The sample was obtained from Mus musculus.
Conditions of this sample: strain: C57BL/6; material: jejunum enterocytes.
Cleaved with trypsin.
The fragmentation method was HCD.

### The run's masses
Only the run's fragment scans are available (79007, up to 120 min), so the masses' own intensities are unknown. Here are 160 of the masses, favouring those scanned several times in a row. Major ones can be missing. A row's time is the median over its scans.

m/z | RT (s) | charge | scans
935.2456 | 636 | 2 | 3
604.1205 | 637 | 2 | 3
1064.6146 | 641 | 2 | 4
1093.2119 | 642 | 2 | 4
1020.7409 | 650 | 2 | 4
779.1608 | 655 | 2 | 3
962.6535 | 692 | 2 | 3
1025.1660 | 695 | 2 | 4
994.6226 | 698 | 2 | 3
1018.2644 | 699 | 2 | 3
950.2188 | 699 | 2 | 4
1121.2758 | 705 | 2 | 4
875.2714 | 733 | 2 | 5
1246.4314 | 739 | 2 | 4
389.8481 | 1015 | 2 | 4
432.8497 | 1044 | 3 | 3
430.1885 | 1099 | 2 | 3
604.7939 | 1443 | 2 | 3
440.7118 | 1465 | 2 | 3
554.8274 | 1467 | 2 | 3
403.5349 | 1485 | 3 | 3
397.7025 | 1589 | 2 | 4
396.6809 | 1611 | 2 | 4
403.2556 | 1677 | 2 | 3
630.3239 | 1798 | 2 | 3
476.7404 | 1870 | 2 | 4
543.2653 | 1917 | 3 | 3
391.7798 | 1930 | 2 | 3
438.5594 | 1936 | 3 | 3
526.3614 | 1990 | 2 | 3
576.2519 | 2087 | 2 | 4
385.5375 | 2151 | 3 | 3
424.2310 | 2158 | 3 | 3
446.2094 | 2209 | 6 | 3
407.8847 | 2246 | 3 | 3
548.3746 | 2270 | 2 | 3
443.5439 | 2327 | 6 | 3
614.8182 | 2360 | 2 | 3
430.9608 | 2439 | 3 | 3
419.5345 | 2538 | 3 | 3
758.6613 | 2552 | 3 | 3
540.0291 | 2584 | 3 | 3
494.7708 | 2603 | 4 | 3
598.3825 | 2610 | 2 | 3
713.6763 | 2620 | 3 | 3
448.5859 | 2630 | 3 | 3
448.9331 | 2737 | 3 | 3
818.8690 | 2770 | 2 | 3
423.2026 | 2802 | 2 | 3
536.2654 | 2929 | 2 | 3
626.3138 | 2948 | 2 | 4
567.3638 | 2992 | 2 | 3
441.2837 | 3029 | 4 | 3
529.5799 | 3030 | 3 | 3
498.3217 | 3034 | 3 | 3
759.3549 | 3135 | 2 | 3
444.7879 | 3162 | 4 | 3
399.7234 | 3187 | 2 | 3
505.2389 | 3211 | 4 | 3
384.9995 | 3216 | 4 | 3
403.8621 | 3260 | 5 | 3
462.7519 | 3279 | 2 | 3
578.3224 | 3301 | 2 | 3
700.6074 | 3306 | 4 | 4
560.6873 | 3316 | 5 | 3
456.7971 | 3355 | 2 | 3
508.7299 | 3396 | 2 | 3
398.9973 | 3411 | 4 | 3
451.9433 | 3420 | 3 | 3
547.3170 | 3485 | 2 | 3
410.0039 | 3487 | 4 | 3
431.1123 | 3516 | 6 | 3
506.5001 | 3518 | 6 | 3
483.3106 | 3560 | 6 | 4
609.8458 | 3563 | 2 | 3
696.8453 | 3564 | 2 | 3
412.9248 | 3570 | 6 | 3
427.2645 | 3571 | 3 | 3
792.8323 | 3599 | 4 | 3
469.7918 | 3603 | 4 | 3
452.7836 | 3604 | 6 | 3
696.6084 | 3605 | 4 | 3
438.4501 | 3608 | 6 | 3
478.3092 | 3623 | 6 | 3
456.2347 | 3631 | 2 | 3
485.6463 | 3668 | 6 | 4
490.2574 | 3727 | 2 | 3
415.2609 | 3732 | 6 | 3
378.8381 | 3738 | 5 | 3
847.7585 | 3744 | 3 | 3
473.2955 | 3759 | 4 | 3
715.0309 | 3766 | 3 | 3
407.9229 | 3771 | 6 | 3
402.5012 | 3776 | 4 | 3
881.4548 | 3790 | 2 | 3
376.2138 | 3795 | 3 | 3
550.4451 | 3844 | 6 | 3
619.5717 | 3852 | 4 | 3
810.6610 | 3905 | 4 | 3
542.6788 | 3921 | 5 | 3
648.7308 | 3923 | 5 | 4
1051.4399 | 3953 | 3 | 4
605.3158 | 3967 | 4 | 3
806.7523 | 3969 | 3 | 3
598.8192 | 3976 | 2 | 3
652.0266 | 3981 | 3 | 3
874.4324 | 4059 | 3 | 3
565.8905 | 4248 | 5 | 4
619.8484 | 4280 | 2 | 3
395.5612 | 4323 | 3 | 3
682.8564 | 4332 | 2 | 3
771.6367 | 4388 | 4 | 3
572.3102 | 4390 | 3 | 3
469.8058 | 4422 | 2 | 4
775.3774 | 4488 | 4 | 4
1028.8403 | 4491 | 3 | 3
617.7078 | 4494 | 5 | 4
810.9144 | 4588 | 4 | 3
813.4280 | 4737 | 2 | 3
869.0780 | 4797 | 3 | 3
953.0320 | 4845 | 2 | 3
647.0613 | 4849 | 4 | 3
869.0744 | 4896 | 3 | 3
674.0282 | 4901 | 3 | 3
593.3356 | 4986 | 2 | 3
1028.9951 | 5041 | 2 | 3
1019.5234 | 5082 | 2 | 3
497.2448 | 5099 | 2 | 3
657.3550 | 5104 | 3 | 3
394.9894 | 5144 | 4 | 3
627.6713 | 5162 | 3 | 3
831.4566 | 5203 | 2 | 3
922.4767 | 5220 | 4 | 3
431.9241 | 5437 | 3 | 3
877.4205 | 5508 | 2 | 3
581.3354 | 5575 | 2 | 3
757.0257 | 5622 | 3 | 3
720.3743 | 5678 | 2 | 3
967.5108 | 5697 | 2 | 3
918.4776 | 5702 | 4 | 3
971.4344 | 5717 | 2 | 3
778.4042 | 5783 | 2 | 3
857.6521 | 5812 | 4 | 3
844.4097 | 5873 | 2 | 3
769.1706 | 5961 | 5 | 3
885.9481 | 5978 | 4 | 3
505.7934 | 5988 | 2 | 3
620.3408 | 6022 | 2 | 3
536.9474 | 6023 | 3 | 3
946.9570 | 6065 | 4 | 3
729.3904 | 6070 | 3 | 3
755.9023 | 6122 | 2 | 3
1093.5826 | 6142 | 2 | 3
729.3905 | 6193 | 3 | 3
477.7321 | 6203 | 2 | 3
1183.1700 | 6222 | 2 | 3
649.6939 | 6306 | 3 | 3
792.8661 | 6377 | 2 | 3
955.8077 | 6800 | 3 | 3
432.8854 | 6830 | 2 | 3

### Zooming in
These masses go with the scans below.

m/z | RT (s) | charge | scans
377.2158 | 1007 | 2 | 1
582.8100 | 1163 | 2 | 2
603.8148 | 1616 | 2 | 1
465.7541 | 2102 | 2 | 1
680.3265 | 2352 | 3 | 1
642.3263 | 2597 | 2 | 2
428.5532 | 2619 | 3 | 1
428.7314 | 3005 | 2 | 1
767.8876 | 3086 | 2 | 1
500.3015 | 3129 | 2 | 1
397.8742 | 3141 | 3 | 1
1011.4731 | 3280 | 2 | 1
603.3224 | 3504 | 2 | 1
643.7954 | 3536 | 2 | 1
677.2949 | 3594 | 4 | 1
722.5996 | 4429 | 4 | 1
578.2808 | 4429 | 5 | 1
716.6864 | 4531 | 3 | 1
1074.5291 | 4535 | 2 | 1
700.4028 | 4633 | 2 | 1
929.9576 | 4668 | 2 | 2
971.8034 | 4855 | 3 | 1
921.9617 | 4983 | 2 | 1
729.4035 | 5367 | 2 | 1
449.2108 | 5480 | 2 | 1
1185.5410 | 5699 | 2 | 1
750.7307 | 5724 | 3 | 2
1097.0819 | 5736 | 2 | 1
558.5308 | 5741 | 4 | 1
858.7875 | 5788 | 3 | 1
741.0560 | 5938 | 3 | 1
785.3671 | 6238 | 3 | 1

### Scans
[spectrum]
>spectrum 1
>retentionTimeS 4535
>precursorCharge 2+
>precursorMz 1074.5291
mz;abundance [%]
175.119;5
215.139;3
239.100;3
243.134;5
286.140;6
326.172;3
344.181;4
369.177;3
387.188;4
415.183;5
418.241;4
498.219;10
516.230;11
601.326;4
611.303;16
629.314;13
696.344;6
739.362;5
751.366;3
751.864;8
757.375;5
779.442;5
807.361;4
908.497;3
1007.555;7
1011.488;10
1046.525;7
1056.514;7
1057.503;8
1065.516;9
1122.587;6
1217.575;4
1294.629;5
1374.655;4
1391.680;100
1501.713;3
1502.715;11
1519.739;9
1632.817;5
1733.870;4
Interpretation: GDLETLQPGDDVEFTIKDR
Conf.: high
Peak assignments: 175.119 is y1, 418.241 is y3, 779.442 is y6, 1007.555 is y8, 1122.587 is y9, 1294.629 is y11, 1391.680 is y12, 696.344 is y12^2, 1519.739 is y13, 1632.817 is y14, 1733.870 is y15, 286.140 is b3, 415.183 is b4, 516.230 is b5, 629.314 is b6, 757.375 is b7, 1374.655 is y12-17, 1502.715 is y13-17, 751.366 is y13-18^2, 751.864 is y13-17^2, 498.219 is b5-18, 611.303 is b6-18, 739.362 is b7-18, 387.188 is a4, 1065.516 is prec-18^2, 215.139 is internal TL, 243.134 is internal LE, 326.172 is internal LET-18, 344.181 is internal LET

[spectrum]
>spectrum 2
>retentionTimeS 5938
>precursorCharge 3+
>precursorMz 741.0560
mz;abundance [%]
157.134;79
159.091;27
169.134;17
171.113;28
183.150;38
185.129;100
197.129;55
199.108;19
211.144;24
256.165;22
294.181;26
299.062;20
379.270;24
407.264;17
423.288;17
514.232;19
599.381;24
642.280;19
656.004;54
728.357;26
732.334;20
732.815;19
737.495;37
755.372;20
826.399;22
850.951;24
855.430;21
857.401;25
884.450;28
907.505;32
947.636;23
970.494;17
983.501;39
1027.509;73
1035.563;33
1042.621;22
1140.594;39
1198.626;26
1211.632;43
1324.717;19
Interpretation: ALAPTWEQLALGLEHS[Formyl]ETVK
Conf.: medium
Alternative assignments: ALAPTWEQLALGLEHSET[Formyl]VK (very low)
The peaks do not settle the modification site.
Peak assignments, assuming the first: 728.357 is y6, 857.401 is y7, 970.494 is y8, 1027.509 is y9, 1140.594 is y10, 1211.632 is y11, 1324.717 is y12, 884.450 is y15^2, 983.501 is y17^2, 656.004 is y17^3, 185.129 is b2, 256.165 is b3, 157.134 is a2, 171.113 is internal LG, 199.108 is internal PT, 514.232 is internal PTWE, 755.372 is internal PTWEQL, 159.091 is imm(W)

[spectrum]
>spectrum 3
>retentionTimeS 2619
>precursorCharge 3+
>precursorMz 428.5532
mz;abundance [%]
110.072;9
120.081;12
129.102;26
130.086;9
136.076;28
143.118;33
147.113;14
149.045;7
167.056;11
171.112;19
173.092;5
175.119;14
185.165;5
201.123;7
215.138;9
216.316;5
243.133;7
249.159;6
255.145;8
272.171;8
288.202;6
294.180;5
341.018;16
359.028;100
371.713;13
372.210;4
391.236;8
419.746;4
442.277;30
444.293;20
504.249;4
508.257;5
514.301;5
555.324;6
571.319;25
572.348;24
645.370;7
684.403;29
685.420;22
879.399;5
Interpretation: YLKDVNC[Carbamidomethyl]PFK
Conf.: high
Peak assignments: 147.113 is y1, 294.180 is y2, 391.236 is y3, 879.399 is y7, 504.249 is y8^2, 129.102 is y1-18, 130.086 is y1-17, 249.159 is a2, 120.081 is imm(F), 136.076 is imm(Y)

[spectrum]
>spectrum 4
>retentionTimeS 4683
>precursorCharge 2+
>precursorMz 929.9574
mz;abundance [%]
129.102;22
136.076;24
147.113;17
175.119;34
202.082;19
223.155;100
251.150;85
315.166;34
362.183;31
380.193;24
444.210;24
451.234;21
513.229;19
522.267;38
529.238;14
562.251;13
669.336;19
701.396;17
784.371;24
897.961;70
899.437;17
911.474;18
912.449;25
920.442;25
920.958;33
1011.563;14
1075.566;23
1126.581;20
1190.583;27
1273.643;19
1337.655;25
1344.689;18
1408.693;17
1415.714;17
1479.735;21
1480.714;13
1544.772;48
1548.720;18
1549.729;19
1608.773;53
Interpretation: HIEAAFDQEAAAVLM[Oxidation]AR
Conf.: fairly high
Peak assignments: 175.119 is y1, 1075.566 is y10, 1190.583 is y11, 1337.655 is y12, 1408.693 is y13, 1479.735 is y14, 1608.773 is y15, 251.150 is b2, 380.193 is b3, 451.234 is b4, 522.267 is b5, 669.336 is b6, 784.371 is b7, 1011.563 is y10-64, 1126.581 is y11-64, 1344.689 is y13-64, 1544.772 is y15-64, 362.183 is b3-18, 223.155 is a2, 897.961 is prec-64^2, 920.958 is prec-18^2

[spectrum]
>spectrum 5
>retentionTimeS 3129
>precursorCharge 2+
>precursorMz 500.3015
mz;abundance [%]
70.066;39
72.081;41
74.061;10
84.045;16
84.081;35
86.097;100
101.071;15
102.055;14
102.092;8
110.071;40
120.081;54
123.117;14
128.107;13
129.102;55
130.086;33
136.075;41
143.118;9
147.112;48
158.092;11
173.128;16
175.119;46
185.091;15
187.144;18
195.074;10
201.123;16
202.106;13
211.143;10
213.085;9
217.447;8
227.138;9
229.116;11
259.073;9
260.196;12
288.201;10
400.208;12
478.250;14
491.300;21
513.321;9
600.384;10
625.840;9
Interpretation: QTAVQLALR
Conf.: fairly high
Peak assignments: 175.119 is y1, 288.201 is y2, 600.384 is y5, 158.092 is y1-17, 213.085 is b2-17, 101.071 is a1, 491.300 is prec-18^2, 72.081 is imm(V), 74.061 is imm(T), 84.045 is imm(Q-17), 86.097 is imm(L/I)

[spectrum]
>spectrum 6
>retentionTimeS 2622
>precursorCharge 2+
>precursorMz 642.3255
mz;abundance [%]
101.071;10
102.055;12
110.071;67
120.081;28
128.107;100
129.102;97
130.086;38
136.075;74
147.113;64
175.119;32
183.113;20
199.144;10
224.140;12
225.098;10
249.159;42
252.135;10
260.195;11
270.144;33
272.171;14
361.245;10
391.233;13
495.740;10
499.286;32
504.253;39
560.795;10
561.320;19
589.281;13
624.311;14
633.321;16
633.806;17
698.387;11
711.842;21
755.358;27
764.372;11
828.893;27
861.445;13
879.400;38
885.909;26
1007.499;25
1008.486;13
Same neutral mass as scan 3, at another charge and at about the same time. The peaks in common include scan 3's y1, y3, y7 and y8^2.
Interpretation: YLKDVNC[Carbamidomethyl]PFK
Conf.: high
Peak assignments: 147.113 is y1, 391.233 is y3, 764.372 is y6, 879.400 is y7, 1007.499 is y8, 504.253 is y8^2, 560.795 is y9^2, 495.740 is b8^2, 129.102 is y1-18, 130.086 is y1-17, 249.159 is a2, 633.321 is prec-18^2, 633.806 is prec-17^2, 120.081 is imm(F), 136.075 is imm(Y)

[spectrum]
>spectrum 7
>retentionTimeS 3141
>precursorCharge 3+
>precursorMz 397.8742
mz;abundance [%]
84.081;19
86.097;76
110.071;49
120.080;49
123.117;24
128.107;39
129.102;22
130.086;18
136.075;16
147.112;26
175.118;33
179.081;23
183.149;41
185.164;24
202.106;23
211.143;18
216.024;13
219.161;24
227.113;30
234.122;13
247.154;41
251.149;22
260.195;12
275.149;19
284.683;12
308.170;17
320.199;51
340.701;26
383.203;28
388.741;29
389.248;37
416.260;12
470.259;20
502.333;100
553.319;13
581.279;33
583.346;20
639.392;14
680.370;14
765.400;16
Interpretation: PIDTPDHLQR
Conf.: medium
Peak assignments: 175.118 is y1, 416.260 is y3, 553.319 is y4, 765.400 is y6, 383.203 is y6^2, 211.143 is b2, 183.149 is a2, 86.097 is imm(L/I), 110.071 is imm(H)

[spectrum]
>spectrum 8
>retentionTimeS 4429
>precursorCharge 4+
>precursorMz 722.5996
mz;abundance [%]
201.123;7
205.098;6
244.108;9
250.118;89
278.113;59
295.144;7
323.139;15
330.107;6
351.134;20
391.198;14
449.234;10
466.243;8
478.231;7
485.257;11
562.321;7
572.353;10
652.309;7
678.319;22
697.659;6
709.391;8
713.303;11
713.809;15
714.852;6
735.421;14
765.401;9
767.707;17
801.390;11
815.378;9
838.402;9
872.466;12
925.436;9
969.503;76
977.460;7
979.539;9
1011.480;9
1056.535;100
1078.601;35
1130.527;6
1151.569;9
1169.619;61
Interpretation: LGWETPLHFDHSTYTETHYGQVLR
Conf.: fairly high
Peak assignments: 572.353 is y5, 735.421 is y6, 872.466 is y7, 977.460 is y16^2, 697.659 is y17^3, 767.707 is y19^3, 801.390 is y20^3, 925.436 is y23^3

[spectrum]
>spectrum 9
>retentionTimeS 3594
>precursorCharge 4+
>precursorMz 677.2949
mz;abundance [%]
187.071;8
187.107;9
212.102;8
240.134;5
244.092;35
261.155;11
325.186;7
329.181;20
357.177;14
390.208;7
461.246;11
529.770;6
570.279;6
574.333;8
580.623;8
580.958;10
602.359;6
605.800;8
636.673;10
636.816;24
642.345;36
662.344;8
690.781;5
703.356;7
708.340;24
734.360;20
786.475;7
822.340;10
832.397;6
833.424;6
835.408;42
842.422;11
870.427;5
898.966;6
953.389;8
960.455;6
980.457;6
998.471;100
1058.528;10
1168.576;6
Interpretation: GAISC[Carbamidomethyl]VNVHIC[Carbamidomethyl]DSPFHC[Carbamidomethyl]TM[Oxidation]EEAR
Conf.: low
Peak assignments: 690.781 is y11^2, 953.389 is y15^2, 822.340 is y20^3, 329.181 is b4, 570.279 is b6-18
Looks chimeric with: DAGIYTC[Carbamidomethyl]IATNR (2+, m/z 677.83): 187.071 is b2, 244.092 is b3, 357.177 is b4, 390.208 is y3, 461.246 is y4, 574.333 is y5, 734.360 is y6, 835.408 is y7, 998.471 is y8, 1168.576 is y10

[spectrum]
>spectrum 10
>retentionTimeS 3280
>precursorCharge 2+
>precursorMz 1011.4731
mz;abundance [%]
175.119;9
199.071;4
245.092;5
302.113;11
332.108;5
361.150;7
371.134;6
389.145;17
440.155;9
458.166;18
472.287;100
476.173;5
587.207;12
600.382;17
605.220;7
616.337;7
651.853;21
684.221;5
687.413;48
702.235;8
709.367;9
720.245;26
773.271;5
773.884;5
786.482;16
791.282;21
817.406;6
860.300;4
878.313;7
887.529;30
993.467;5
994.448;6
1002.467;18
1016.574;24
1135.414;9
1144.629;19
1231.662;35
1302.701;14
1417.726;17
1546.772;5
Interpretation: FN[Ammonia-loss]GSSEDASQETVSKPSLR
Conf.: medium
Peak assignments: 175.119 is y1, 472.287 is y4, 600.382 is y5, 687.413 is y6, 786.482 is y7, 887.529 is y8, 1016.574 is y9, 1144.629 is y10, 1231.662 is y11, 616.337 is y11^2, 1302.701 is y12, 651.853 is y12^2, 1417.726 is y13, 709.367 is y13^2, 1546.772 is y14, 773.884 is y14^2, 817.406 is y15^2, 245.092 is b2, 302.113 is b3, 389.145 is b4, 476.173 is b5, 605.220 is b6, 720.245 is b7, 791.282 is b8, 878.313 is b9, 1135.414 is b11, 371.134 is b4-18, 458.166 is b5-18, 587.207 is b6-18, 702.235 is b7-18, 773.271 is b8-18, 860.300 is b9-18, 361.150 is a4, 1002.467 is prec-18^2, 332.108 is internal SED

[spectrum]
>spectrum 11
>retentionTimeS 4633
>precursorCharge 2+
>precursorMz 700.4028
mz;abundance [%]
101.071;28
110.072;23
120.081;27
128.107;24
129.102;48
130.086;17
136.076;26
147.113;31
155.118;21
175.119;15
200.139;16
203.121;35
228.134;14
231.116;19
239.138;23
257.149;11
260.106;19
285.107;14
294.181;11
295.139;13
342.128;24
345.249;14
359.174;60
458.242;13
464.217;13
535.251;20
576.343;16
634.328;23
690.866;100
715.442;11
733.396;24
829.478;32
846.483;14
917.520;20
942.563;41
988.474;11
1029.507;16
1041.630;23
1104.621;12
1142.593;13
Interpretation: VMQVLNADAIVVK
Conf.: high
Peak assignments: 147.113 is y1, 345.249 is y3, 829.478 is y8, 942.563 is y9, 1041.630 is y10, 231.116 is b2, 359.174 is b3, 458.242 is b4, 129.102 is y1-18, 130.086 is y1-17, 576.343 is y11-18^2, 203.121 is a2, 101.071 is imm(Q)

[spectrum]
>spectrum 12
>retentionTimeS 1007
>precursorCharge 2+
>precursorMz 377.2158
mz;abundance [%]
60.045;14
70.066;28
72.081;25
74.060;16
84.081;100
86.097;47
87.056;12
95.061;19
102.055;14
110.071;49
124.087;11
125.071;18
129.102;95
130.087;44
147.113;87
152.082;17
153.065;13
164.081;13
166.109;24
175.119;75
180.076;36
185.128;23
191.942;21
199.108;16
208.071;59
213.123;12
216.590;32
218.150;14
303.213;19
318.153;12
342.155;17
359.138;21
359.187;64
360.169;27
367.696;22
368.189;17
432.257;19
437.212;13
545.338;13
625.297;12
Interpretation: [Delta:H(2)C(2)]-VSHSVAK
Conf.: medium
Peak assignments: 147.113 is y1, 218.150 is y2, 213.123 is b2, 437.212 is b4, 129.102 is y1-18, 130.087 is y1-17, 185.128 is a2, 60.045 is imm(S), 72.081 is imm(V), 84.081 is imm(K-17), 110.071 is imm(H)

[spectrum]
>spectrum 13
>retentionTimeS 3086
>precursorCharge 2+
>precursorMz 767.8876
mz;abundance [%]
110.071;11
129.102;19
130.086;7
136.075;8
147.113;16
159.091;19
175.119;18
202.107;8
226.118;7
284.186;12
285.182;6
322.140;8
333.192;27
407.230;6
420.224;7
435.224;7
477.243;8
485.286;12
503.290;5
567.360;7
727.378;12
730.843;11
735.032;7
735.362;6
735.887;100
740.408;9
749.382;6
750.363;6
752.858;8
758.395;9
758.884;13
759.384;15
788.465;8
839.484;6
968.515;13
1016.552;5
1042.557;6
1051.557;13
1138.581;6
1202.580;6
Interpretation: RNVLAGEVEM[Oxidation]SWK
Conf.: high
Peak assignments: 147.113 is y1, 333.192 is y2, 420.224 is y3, 740.408 is b7, 968.515 is b9, 1202.580 is b11, 129.102 is y1-18, 130.086 is y1-17, 1051.557 is b10-64, 1138.581 is b11-64, 735.887 is prec-64^2, 758.884 is prec-18^2, 159.091 is imm(W), 759.384 is prec-18^2 iso1

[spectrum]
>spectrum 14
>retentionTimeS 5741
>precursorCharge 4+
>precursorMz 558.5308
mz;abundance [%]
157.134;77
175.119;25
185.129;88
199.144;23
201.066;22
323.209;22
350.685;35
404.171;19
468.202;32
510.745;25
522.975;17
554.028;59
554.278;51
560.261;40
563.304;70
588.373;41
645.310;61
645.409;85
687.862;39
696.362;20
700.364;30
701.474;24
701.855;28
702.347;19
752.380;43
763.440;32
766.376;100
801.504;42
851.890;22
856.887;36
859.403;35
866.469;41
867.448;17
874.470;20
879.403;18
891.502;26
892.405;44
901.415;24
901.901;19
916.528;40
Interpretation: ALAPTWEQLALGLEHSETVK plus a calcium ion in place of two protons (+37.947 Da), site not determined
Conf.: low
Peak assignments: 563.304 is y5, 700.364 is y6, 350.685 is y6^2, 185.129 is b2, 157.134 is a2, 554.028 is prec-18^4, 554.278 is prec-17^4

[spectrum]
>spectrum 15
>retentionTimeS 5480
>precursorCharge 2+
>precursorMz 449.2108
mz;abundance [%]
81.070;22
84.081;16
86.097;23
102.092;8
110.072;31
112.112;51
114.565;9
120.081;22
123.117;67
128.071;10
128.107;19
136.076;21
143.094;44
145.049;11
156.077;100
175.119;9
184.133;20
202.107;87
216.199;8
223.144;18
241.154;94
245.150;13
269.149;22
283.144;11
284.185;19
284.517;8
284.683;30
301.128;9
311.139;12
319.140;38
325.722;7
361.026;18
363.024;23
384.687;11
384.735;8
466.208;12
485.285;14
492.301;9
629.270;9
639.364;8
Interpretation: EEM[Oxidation]GFLR
Conf.: fairly high
Peak assignments: 175.119 is y1, 492.301 is y4, 384.687 is y6^2, 86.097 is imm(L/I), 120.081 is imm(F)

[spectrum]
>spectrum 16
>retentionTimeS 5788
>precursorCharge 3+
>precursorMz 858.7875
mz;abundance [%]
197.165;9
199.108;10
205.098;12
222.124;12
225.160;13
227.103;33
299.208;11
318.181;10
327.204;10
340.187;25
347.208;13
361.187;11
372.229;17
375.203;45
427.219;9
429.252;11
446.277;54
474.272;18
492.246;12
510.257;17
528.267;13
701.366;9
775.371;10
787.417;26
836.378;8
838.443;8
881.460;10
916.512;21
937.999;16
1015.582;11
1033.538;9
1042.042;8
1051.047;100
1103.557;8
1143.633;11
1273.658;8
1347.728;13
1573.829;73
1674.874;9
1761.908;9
Interpretation: GLFGVPELSTPEGFQVAQEEALKK
Conf.: fairly high
Peak assignments: 916.512 is y8, 1015.582 is y9, 1143.633 is y10, 1347.728 is y12, 1573.829 is y14, 787.417 is y14^2, 1674.874 is y15, 1761.908 is y16, 881.460 is y16^2, 937.999 is y17^2, 1051.047 is y19^2, 318.181 is b3, 375.203 is b4, 474.272 is b5, 1042.042 is y19-18^2, 347.208 is a4, 446.277 is a5, 199.108 is internal TP, 205.098 is internal FG, 227.103 is internal PE, 340.187 is internal PEL, 427.219 is internal PELS, 528.267 is internal PELST

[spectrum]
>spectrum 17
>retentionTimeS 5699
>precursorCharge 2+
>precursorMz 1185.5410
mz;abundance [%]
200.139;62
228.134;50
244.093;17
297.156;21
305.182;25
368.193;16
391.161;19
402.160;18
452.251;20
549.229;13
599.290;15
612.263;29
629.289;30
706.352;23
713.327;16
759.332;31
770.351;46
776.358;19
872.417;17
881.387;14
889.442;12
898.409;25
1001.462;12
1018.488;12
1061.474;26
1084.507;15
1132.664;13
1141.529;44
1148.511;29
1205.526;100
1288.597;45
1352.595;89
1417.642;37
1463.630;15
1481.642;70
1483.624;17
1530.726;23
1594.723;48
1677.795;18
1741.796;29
Interpretation: NISANEFLEFGSYQGNM[Oxidation]FGTK
Conf.: high
Peak assignments: 305.182 is y3, 452.251 is y4, 599.290 is y5, 713.327 is y6, 770.351 is y7, 898.409 is y8, 1061.474 is y9, 1148.511 is y10, 1205.526 is y11, 1352.595 is y12, 1481.642 is y13, 1594.723 is y14, 1741.796 is y15, 228.134 is b2, 629.289 is b6, 776.358 is b7, 889.442 is b8, 1018.488 is b9, 706.352 is y7-64, 881.387 is y8-17, 1084.507 is y10-64, 1141.529 is y11-64, 1288.597 is y12-64, 1417.642 is y13-64, 1463.630 is y13-18, 1530.726 is y14-64, 1677.795 is y15-64, 297.156 is b3-18, 368.193 is b4-18, 612.263 is b6-17, 759.332 is b7-17, 872.417 is b8-17, 1001.462 is b9-17, 200.139 is a2, 244.093 is internal NE, 391.161 is internal NEF, 402.160 is internal SANE

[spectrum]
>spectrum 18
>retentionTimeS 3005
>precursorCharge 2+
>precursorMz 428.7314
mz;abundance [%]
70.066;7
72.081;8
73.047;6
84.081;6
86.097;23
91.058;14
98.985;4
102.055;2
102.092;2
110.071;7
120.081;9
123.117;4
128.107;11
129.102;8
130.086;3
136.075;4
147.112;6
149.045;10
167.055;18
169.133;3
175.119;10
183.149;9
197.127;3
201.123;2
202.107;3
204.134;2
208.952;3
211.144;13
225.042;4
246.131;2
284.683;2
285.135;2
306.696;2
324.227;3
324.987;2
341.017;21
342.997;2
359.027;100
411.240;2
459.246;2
Interpretation: AGLFYTGK
Conf.: fairly high
Peak assignments: 147.112 is y1, 204.134 is y2, 129.102 is y1-18, 130.086 is y1-17, 84.081 is imm(K-17), 86.097 is imm(L/I), 120.081 is imm(F), 136.075 is imm(Y)

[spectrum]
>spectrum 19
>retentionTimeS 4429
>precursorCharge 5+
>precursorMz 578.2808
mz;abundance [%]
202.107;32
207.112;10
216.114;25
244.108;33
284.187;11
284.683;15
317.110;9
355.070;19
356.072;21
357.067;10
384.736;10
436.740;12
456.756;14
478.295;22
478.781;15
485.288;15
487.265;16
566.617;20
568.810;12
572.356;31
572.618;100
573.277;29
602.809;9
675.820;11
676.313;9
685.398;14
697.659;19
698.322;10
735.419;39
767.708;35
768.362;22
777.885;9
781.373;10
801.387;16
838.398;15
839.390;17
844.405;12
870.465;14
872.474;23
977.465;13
Same neutral mass as scan 8, at another charge and at about the same time. The peaks in common include scan 8's y5, y6, y7, y16^2, y17^3, y19^3 and y20^3.
Interpretation: LGWETPLHFDHSTYTETHYGQVLR
Conf.: fairly high
Peak assignments: 572.356 is y5, 735.419 is y6, 872.474 is y7, 436.740 is y7^2, 487.265 is y8^2, 777.885 is y13^2, 977.465 is y16^2, 697.659 is y17^3, 767.708 is y19^3, 801.387 is y20^3, 844.405 is y21^3

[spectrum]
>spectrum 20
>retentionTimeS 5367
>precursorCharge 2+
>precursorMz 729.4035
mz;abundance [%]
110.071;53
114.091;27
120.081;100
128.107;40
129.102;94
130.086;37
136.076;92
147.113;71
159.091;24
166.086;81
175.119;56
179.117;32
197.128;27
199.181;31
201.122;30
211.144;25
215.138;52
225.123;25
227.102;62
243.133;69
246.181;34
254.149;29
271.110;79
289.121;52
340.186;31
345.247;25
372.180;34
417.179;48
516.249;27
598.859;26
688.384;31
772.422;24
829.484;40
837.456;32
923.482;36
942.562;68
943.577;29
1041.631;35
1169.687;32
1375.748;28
Relative to scan 11, this peptide measures about 58.00 Da heavier. Recurring here: that scan's y1, y3, y8, y9 and y10. Shifted by that mass: that scan's b2 to 289.121, b3 to 417.179, b4 to 516.249.
Interpretation: [Acetyl]-VM[Oxidation]QVLNADAIVVK
Conf.: fairly high
Peak assignments: 147.113 is y1, 246.181 is y2, 345.247 is y3, 829.484 is y8, 942.562 is y9, 1041.631 is y10, 1169.687 is y11, 289.121 is b2, 417.179 is b3, 516.249 is b4, 129.102 is y1-18, 130.086 is y1-17, 225.123 is b2-64, 271.110 is b2-18, 114.091 is a1

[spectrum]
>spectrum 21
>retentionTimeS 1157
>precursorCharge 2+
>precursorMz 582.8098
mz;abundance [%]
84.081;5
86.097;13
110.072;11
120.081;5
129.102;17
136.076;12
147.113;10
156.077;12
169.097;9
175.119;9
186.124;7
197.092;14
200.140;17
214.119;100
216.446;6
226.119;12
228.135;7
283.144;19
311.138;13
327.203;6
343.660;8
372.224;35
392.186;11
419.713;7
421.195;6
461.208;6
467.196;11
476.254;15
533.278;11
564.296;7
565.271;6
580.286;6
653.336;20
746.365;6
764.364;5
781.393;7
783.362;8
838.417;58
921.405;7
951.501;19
Interpretation: VNIGQGSHPQK
Conf.: high
Peak assignments: 147.113 is y1, 372.224 is y3, 653.336 is y6, 781.393 is y7, 838.417 is y8, 419.713 is y8^2, 951.501 is y9, 476.254 is y9^2, 533.278 is y10^2, 214.119 is b2, 327.203 is b3, 129.102 is y1-18, 764.364 is y7-17, 197.092 is b2-17, 186.124 is a2, 200.140 is internal NI-28, 226.119 is internal PQ, 228.135 is internal NI, 84.081 is imm(K-17), 86.097 is imm(L/I), 110.072 is imm(H)

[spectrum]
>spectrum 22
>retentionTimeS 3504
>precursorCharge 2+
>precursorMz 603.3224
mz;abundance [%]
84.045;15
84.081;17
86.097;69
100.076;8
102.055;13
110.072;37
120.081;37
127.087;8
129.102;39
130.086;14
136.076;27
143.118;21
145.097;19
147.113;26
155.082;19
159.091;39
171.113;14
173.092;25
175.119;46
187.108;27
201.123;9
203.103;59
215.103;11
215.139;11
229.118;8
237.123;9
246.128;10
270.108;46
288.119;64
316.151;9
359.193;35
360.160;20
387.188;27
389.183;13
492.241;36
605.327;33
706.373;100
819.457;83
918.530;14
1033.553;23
Interpretation: ATDVLTITTDR
Conf.: high
Peak assignments: 175.119 is y1, 492.241 is y4, 605.327 is y5, 706.373 is y6, 819.457 is y7, 918.530 is y8, 1033.553 is y9, 173.092 is b2, 288.119 is b3, 387.188 is b4, 155.082 is b2-18, 270.108 is b3-18, 145.097 is a2, 359.193 is a4, 187.108 is internal DV-28, 203.103 is internal TT, 215.103 is internal DV, 215.139 is internal LT, 316.151 is internal TDV, 86.097 is imm(L/I)

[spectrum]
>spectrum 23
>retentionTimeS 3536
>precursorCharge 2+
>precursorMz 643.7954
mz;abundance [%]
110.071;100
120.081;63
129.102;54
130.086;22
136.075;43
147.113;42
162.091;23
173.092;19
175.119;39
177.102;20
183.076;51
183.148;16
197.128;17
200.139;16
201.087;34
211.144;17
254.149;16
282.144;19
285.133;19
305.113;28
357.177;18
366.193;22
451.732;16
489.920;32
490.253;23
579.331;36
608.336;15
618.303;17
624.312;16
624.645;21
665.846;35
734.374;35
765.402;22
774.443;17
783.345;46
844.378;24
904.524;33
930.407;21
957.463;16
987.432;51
Interpretation: [Acetyl]-ASVGFGGSC[Carbamidomethyl]FQK
Conf.: low
Peak assignments: 147.113 is y1, 783.345 is y7, 930.407 is y8, 987.432 is y9, 201.087 is b2, 357.177 is b4, 129.102 is y1-18, 130.086 is y1-17, 183.076 is b2-18, 282.144 is b3-18, 173.092 is a2, 120.081 is imm(F)

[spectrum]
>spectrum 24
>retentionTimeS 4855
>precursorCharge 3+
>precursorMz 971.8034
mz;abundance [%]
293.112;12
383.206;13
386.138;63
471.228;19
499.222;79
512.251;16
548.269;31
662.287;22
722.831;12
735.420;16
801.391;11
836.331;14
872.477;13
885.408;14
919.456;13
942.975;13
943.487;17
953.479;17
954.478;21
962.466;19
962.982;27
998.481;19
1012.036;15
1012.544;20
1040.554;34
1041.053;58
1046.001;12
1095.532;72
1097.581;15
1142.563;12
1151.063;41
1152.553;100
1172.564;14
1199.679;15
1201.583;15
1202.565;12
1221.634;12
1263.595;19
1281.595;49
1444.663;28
Interpretation: [Delta:H(2)C(2)]-LGWETPLHFDHSTYTETHYGQVLR
Conf.: very low
Peak assignments: 735.420 is y6, 872.477 is y7, 1046.001 is y17^2, 1151.063 is y19^2, 1201.583 is y20^2, 383.206 is b3, 512.251 is b4, 1142.563 is y19-17^2

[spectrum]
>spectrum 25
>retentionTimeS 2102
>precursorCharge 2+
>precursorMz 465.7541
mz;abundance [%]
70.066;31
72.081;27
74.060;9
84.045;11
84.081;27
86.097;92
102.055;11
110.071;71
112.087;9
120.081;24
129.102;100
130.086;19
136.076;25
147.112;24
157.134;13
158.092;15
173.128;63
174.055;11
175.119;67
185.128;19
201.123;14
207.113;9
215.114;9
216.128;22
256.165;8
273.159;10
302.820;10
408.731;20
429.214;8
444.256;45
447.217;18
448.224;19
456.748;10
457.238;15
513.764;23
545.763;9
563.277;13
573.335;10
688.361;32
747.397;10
Interpretation: none found

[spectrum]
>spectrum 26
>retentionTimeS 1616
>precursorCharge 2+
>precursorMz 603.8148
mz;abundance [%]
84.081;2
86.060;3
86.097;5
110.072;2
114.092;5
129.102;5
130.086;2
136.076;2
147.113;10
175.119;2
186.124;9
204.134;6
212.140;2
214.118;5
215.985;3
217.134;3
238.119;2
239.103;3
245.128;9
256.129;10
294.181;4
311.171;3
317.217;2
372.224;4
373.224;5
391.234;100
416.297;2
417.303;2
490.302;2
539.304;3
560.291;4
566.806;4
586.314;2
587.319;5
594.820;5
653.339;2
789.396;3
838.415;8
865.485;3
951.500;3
Against scan 21, this peptide measures about 42.01 Da heavier. Shared peaks include that scan's y1, y3, y6, y8 and y9. Shifted by that mass: that scan's b2 to 256.129.
Interpretation: [Acetyl]-VNIGQGSHPQK
Conf.: fairly high
Peak assignments: 147.113 is y1, 372.224 is y3, 653.339 is y6, 838.415 is y8, 951.500 is y9, 256.129 is b2, 129.102 is y1-18, 130.086 is y1-17, 238.119 is b2-18, 239.103 is b2-17, 114.092 is a1, 84.081 is imm(K-17), 86.097 is imm(L/I), 110.072 is imm(H)

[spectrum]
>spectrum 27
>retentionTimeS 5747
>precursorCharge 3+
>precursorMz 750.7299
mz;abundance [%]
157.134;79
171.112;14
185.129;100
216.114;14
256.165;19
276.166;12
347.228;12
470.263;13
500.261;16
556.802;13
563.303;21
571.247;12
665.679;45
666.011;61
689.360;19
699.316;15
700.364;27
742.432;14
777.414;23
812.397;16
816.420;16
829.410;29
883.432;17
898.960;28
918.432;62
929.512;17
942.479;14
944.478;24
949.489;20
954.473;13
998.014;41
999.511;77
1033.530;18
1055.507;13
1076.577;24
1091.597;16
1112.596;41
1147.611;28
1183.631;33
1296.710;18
Interpretation: ALAPTWE[Carbamidomethyl]QLALGLEHSETVK
Conf.: low
Peak assignments: 347.228 is y3, 563.303 is y5, 700.364 is y6, 829.410 is y7, 942.479 is y8, 999.511 is y9, 500.261 is y9^2, 1112.596 is y10, 556.802 is y10^2, 1183.631 is y11, 1296.710 is y12, 898.960 is y15^2, 949.489 is y16^2, 998.014 is y17^2, 665.679 is y17^3, 1033.530 is y18^2, 689.360 is y18^3, 185.129 is b2, 256.165 is b3, 954.473 is b8, 157.134 is a2, 171.112 is internal LG, 571.247 is internal PTWE[Carbamidomethyl], 812.397 is internal PTWE[Carbamidomethyl]QL, 666.011 is y17^3 iso1

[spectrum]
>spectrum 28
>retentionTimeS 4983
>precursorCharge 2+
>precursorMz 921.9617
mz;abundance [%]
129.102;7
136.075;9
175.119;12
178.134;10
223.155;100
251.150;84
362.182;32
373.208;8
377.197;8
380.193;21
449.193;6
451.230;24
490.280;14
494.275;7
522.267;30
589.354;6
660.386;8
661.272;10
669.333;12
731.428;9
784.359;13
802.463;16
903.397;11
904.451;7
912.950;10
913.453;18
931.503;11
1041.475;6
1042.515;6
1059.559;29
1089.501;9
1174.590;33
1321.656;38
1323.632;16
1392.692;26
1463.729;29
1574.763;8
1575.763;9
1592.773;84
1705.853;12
Against scan 4, the neutral mass is about 15.99 Da lighter. Shared peaks include that scan's b2, b3, b4, b5, b6, b7 and y1. Moved by the same mass: that scan's y10 to 1059.559, y11 to 1174.590, y12 to 1321.656, y13 to 1392.692, y14 to 1463.729.
Interpretation: HIEAAFDQEAAAVLMAR
Conf.: high
Peak assignments: 175.119 is y1, 377.197 is y3, 490.280 is y4, 589.354 is y5, 660.386 is y6, 731.428 is y7, 802.463 is y8, 931.503 is y9, 1059.559 is y10, 1174.590 is y11, 1321.656 is y12, 1392.692 is y13, 1463.729 is y14, 1592.773 is y15, 1705.853 is y16, 251.150 is b2, 380.193 is b3, 451.230 is b4, 522.267 is b5, 669.333 is b6, 784.359 is b7, 1574.763 is y15-18, 362.182 is b3-18, 223.155 is a2, 494.275 is a5, 912.950 is prec-18^2, 913.453 is prec-17^2, 1575.763 is y15-18 iso1

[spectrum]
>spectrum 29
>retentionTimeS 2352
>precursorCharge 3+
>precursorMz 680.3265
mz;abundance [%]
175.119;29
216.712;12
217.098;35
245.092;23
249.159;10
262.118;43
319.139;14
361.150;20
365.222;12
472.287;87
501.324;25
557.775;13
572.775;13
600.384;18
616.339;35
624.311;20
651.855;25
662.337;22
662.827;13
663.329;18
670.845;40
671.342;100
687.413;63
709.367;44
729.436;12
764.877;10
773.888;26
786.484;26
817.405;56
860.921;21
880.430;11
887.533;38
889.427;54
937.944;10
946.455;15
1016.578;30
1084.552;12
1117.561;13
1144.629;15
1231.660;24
Interpretation: FNGSSEDASQETVSKPSLR
Conf.: high
Peak assignments: 175.119 is y1, 472.287 is y4, 600.384 is y5, 687.413 is y6, 786.484 is y7, 887.533 is y8, 1016.578 is y9, 1144.629 is y10, 1231.660 is y11, 616.339 is y11^2, 651.855 is y12^2, 709.367 is y13^2, 773.888 is y14^2, 817.405 is y15^2, 860.921 is y16^2, 889.427 is y17^2, 946.455 is y18^2, 262.118 is b2, 319.139 is b3, 764.877 is y14-18^2, 880.430 is y17-18^2, 937.944 is y18-17^2, 245.092 is b2-17

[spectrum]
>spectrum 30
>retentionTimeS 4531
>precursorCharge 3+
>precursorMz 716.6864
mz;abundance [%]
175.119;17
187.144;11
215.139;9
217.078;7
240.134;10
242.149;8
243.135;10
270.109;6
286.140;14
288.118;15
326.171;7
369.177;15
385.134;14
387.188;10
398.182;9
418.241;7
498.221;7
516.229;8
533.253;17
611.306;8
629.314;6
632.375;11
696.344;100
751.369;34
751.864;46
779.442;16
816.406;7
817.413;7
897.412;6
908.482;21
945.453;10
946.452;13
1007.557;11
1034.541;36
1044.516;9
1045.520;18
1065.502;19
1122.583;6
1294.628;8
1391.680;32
Same neutral mass as scan 1, in a different charge state and at about the same time. Recurring here: scan 1's y1, y3, y6, y8, y9, y11, y12 and y12^2.
Interpretation: GDLETLQPGDDVEFTIKDR
Conf.: high
Peak assignments: 175.119 is y1, 418.241 is y3, 632.375 is y5, 779.442 is y6, 908.482 is y7, 1007.557 is y8, 1122.583 is y9, 1294.628 is y11, 1391.680 is y12, 696.344 is y12^2, 286.140 is b3, 516.229 is b5, 629.314 is b6, 751.369 is y13-18^2, 751.864 is y13-17^2, 498.221 is b5-18, 611.306 is b6-18, 187.144 is internal TL-28, 215.139 is internal TL, 242.149 is internal LQ, 243.135 is internal LE, 270.109 is internal PGD, 385.134 is internal PGDD

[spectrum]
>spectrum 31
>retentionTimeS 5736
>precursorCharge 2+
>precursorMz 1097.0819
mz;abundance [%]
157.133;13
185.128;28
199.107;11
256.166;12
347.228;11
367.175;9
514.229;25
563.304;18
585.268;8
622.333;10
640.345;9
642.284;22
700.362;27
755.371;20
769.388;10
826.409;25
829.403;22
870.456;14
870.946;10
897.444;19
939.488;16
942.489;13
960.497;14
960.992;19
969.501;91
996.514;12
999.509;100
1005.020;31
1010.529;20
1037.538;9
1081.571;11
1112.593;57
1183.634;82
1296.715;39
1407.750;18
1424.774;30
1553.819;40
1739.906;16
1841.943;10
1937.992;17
Interpretation: ALAPTWEQLALGLEHSETVK
Conf.: high
Peak assignments: 347.228 is y3, 563.304 is y5, 700.362 is y6, 829.403 is y7, 942.489 is y8, 999.509 is y9, 1112.593 is y10, 1183.634 is y11, 1296.715 is y12, 1424.774 is y13, 1553.819 is y14, 1739.906 is y15, 870.456 is y15^2, 1937.992 is y17, 969.501 is y17^2, 1005.020 is y18^2, 185.128 is b2, 256.166 is b3, 640.345 is b6, 769.388 is b7, 897.444 is b8, 1010.529 is b9, 1081.571 is b10, 1407.750 is y13-17, 960.497 is y17-18^2, 960.992 is y17-17^2, 996.514 is y18-17^2, 622.333 is b6-18, 157.133 is a2, 199.107 is internal PT, 514.229 is internal PTWE, 642.284 is internal PTWEQ, 755.371 is internal PTWEQL

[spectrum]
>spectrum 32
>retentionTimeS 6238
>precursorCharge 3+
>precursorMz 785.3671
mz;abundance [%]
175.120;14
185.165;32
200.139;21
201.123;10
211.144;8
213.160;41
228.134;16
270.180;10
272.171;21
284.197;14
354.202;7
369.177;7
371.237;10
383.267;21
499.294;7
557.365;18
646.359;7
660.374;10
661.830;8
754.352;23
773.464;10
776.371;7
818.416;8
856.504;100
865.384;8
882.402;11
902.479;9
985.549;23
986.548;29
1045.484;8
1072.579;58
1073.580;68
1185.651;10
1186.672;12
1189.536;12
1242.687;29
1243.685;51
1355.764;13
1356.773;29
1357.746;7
Compared with scan 17, the neutral mass is about 15.99 Da lighter. Shared peaks include scan 17's b2 and b7. Moved by the same mass: that scan's y7 to 754.352, y8 to 882.402, y9 to 1045.484, y11 to 1189.536.
Interpretation: NISANEFLEFGSYQGNMFGTK
Conf.: fairly high
Peak assignments: 754.352 is y7, 882.402 is y8, 1045.484 is y9, 1189.536 is y11, 228.134 is b2, 776.371 is b7, 865.384 is y8-17, 369.177 is b4-17, 200.139 is a2
Looks chimeric with: VLLGLSEPIFQVPR (2+, m/z 784.46): 175.120 is y1, 213.160 is b2, 272.171 is y2, 383.267 is b4, 856.504 is y7, 985.549 is y8, 1072.579 is y9, 1242.687 is y11, 1355.764 is y12

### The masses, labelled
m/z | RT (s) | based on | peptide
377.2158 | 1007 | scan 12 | [Delta:H(2)C(2)]-VSHSVAK (uncertain)
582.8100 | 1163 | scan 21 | VNIGQGSHPQK
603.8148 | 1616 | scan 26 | [Acetyl]-VNIGQGSHPQK
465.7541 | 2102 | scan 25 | not assigned
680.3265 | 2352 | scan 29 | FNGSSEDASQETVSKPSLR
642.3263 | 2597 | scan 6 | YLKDVNC[Carbamidomethyl]PFK
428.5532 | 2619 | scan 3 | YLKDVNC[Carbamidomethyl]PFK
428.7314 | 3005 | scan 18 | AGLFYTGK
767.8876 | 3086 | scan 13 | RNVLAGEVEM[Oxidation]SWK
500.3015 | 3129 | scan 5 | QTAVQLALR
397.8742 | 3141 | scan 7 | PIDTPDHLQR (uncertain)
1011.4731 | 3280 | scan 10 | FN[Ammonia-loss]GSSEDASQETVSKPSLR (uncertain)
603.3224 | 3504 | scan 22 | ATDVLTITTDR
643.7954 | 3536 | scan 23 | [Acetyl]-ASVGFGGSC[Carbamidomethyl]FQK (only a guess)
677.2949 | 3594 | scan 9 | GAISC[Carbamidomethyl]VNVHIC[Carbamidomethyl]DSPFHC[Carbamidomethyl]TM[Oxidation]EEAR (uncertain)
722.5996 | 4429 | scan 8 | LGWETPLHFDHSTYTETHYGQVLR
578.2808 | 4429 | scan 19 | LGWETPLHFDHSTYTETHYGQVLR
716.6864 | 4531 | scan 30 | GDLETLQPGDDVEFTIKDR
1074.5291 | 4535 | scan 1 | GDLETLQPGDDVEFTIKDR
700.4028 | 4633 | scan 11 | VMQVLNADAIVVK
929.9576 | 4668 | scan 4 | HIEAAFDQEAAAVLM[Oxidation]AR
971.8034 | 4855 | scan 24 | [Delta:H(2)C(2)]-LGWETPLHFDHSTYTETHYGQVLR (only a guess)
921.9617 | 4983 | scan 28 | HIEAAFDQEAAAVLMAR
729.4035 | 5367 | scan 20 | [Acetyl]-VM[Oxidation]QVLNADAIVVK
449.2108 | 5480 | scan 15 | EEM[Oxidation]GFLR
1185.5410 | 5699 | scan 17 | NISANEFLEFGSYQGNM[Oxidation]FGTK
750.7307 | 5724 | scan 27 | ALAPTWE[Carbamidomethyl]QLALGLEHSETVK (uncertain)
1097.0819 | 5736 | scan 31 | ALAPTWEQLALGLEHSETVK
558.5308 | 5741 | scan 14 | ALAPTWEQLALGLEHSETVK, carrying a calcium ion in place of two protons (+37.947 Da) at an undetermined site (only a guess)
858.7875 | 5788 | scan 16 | GLFGVPELSTPEGFQVAQEEALKK
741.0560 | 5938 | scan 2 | ALAPTWEQLALGLEHS[Formyl]ETVK (site uncertain)
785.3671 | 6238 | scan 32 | NISANEFLEFGSYQGNMFGTK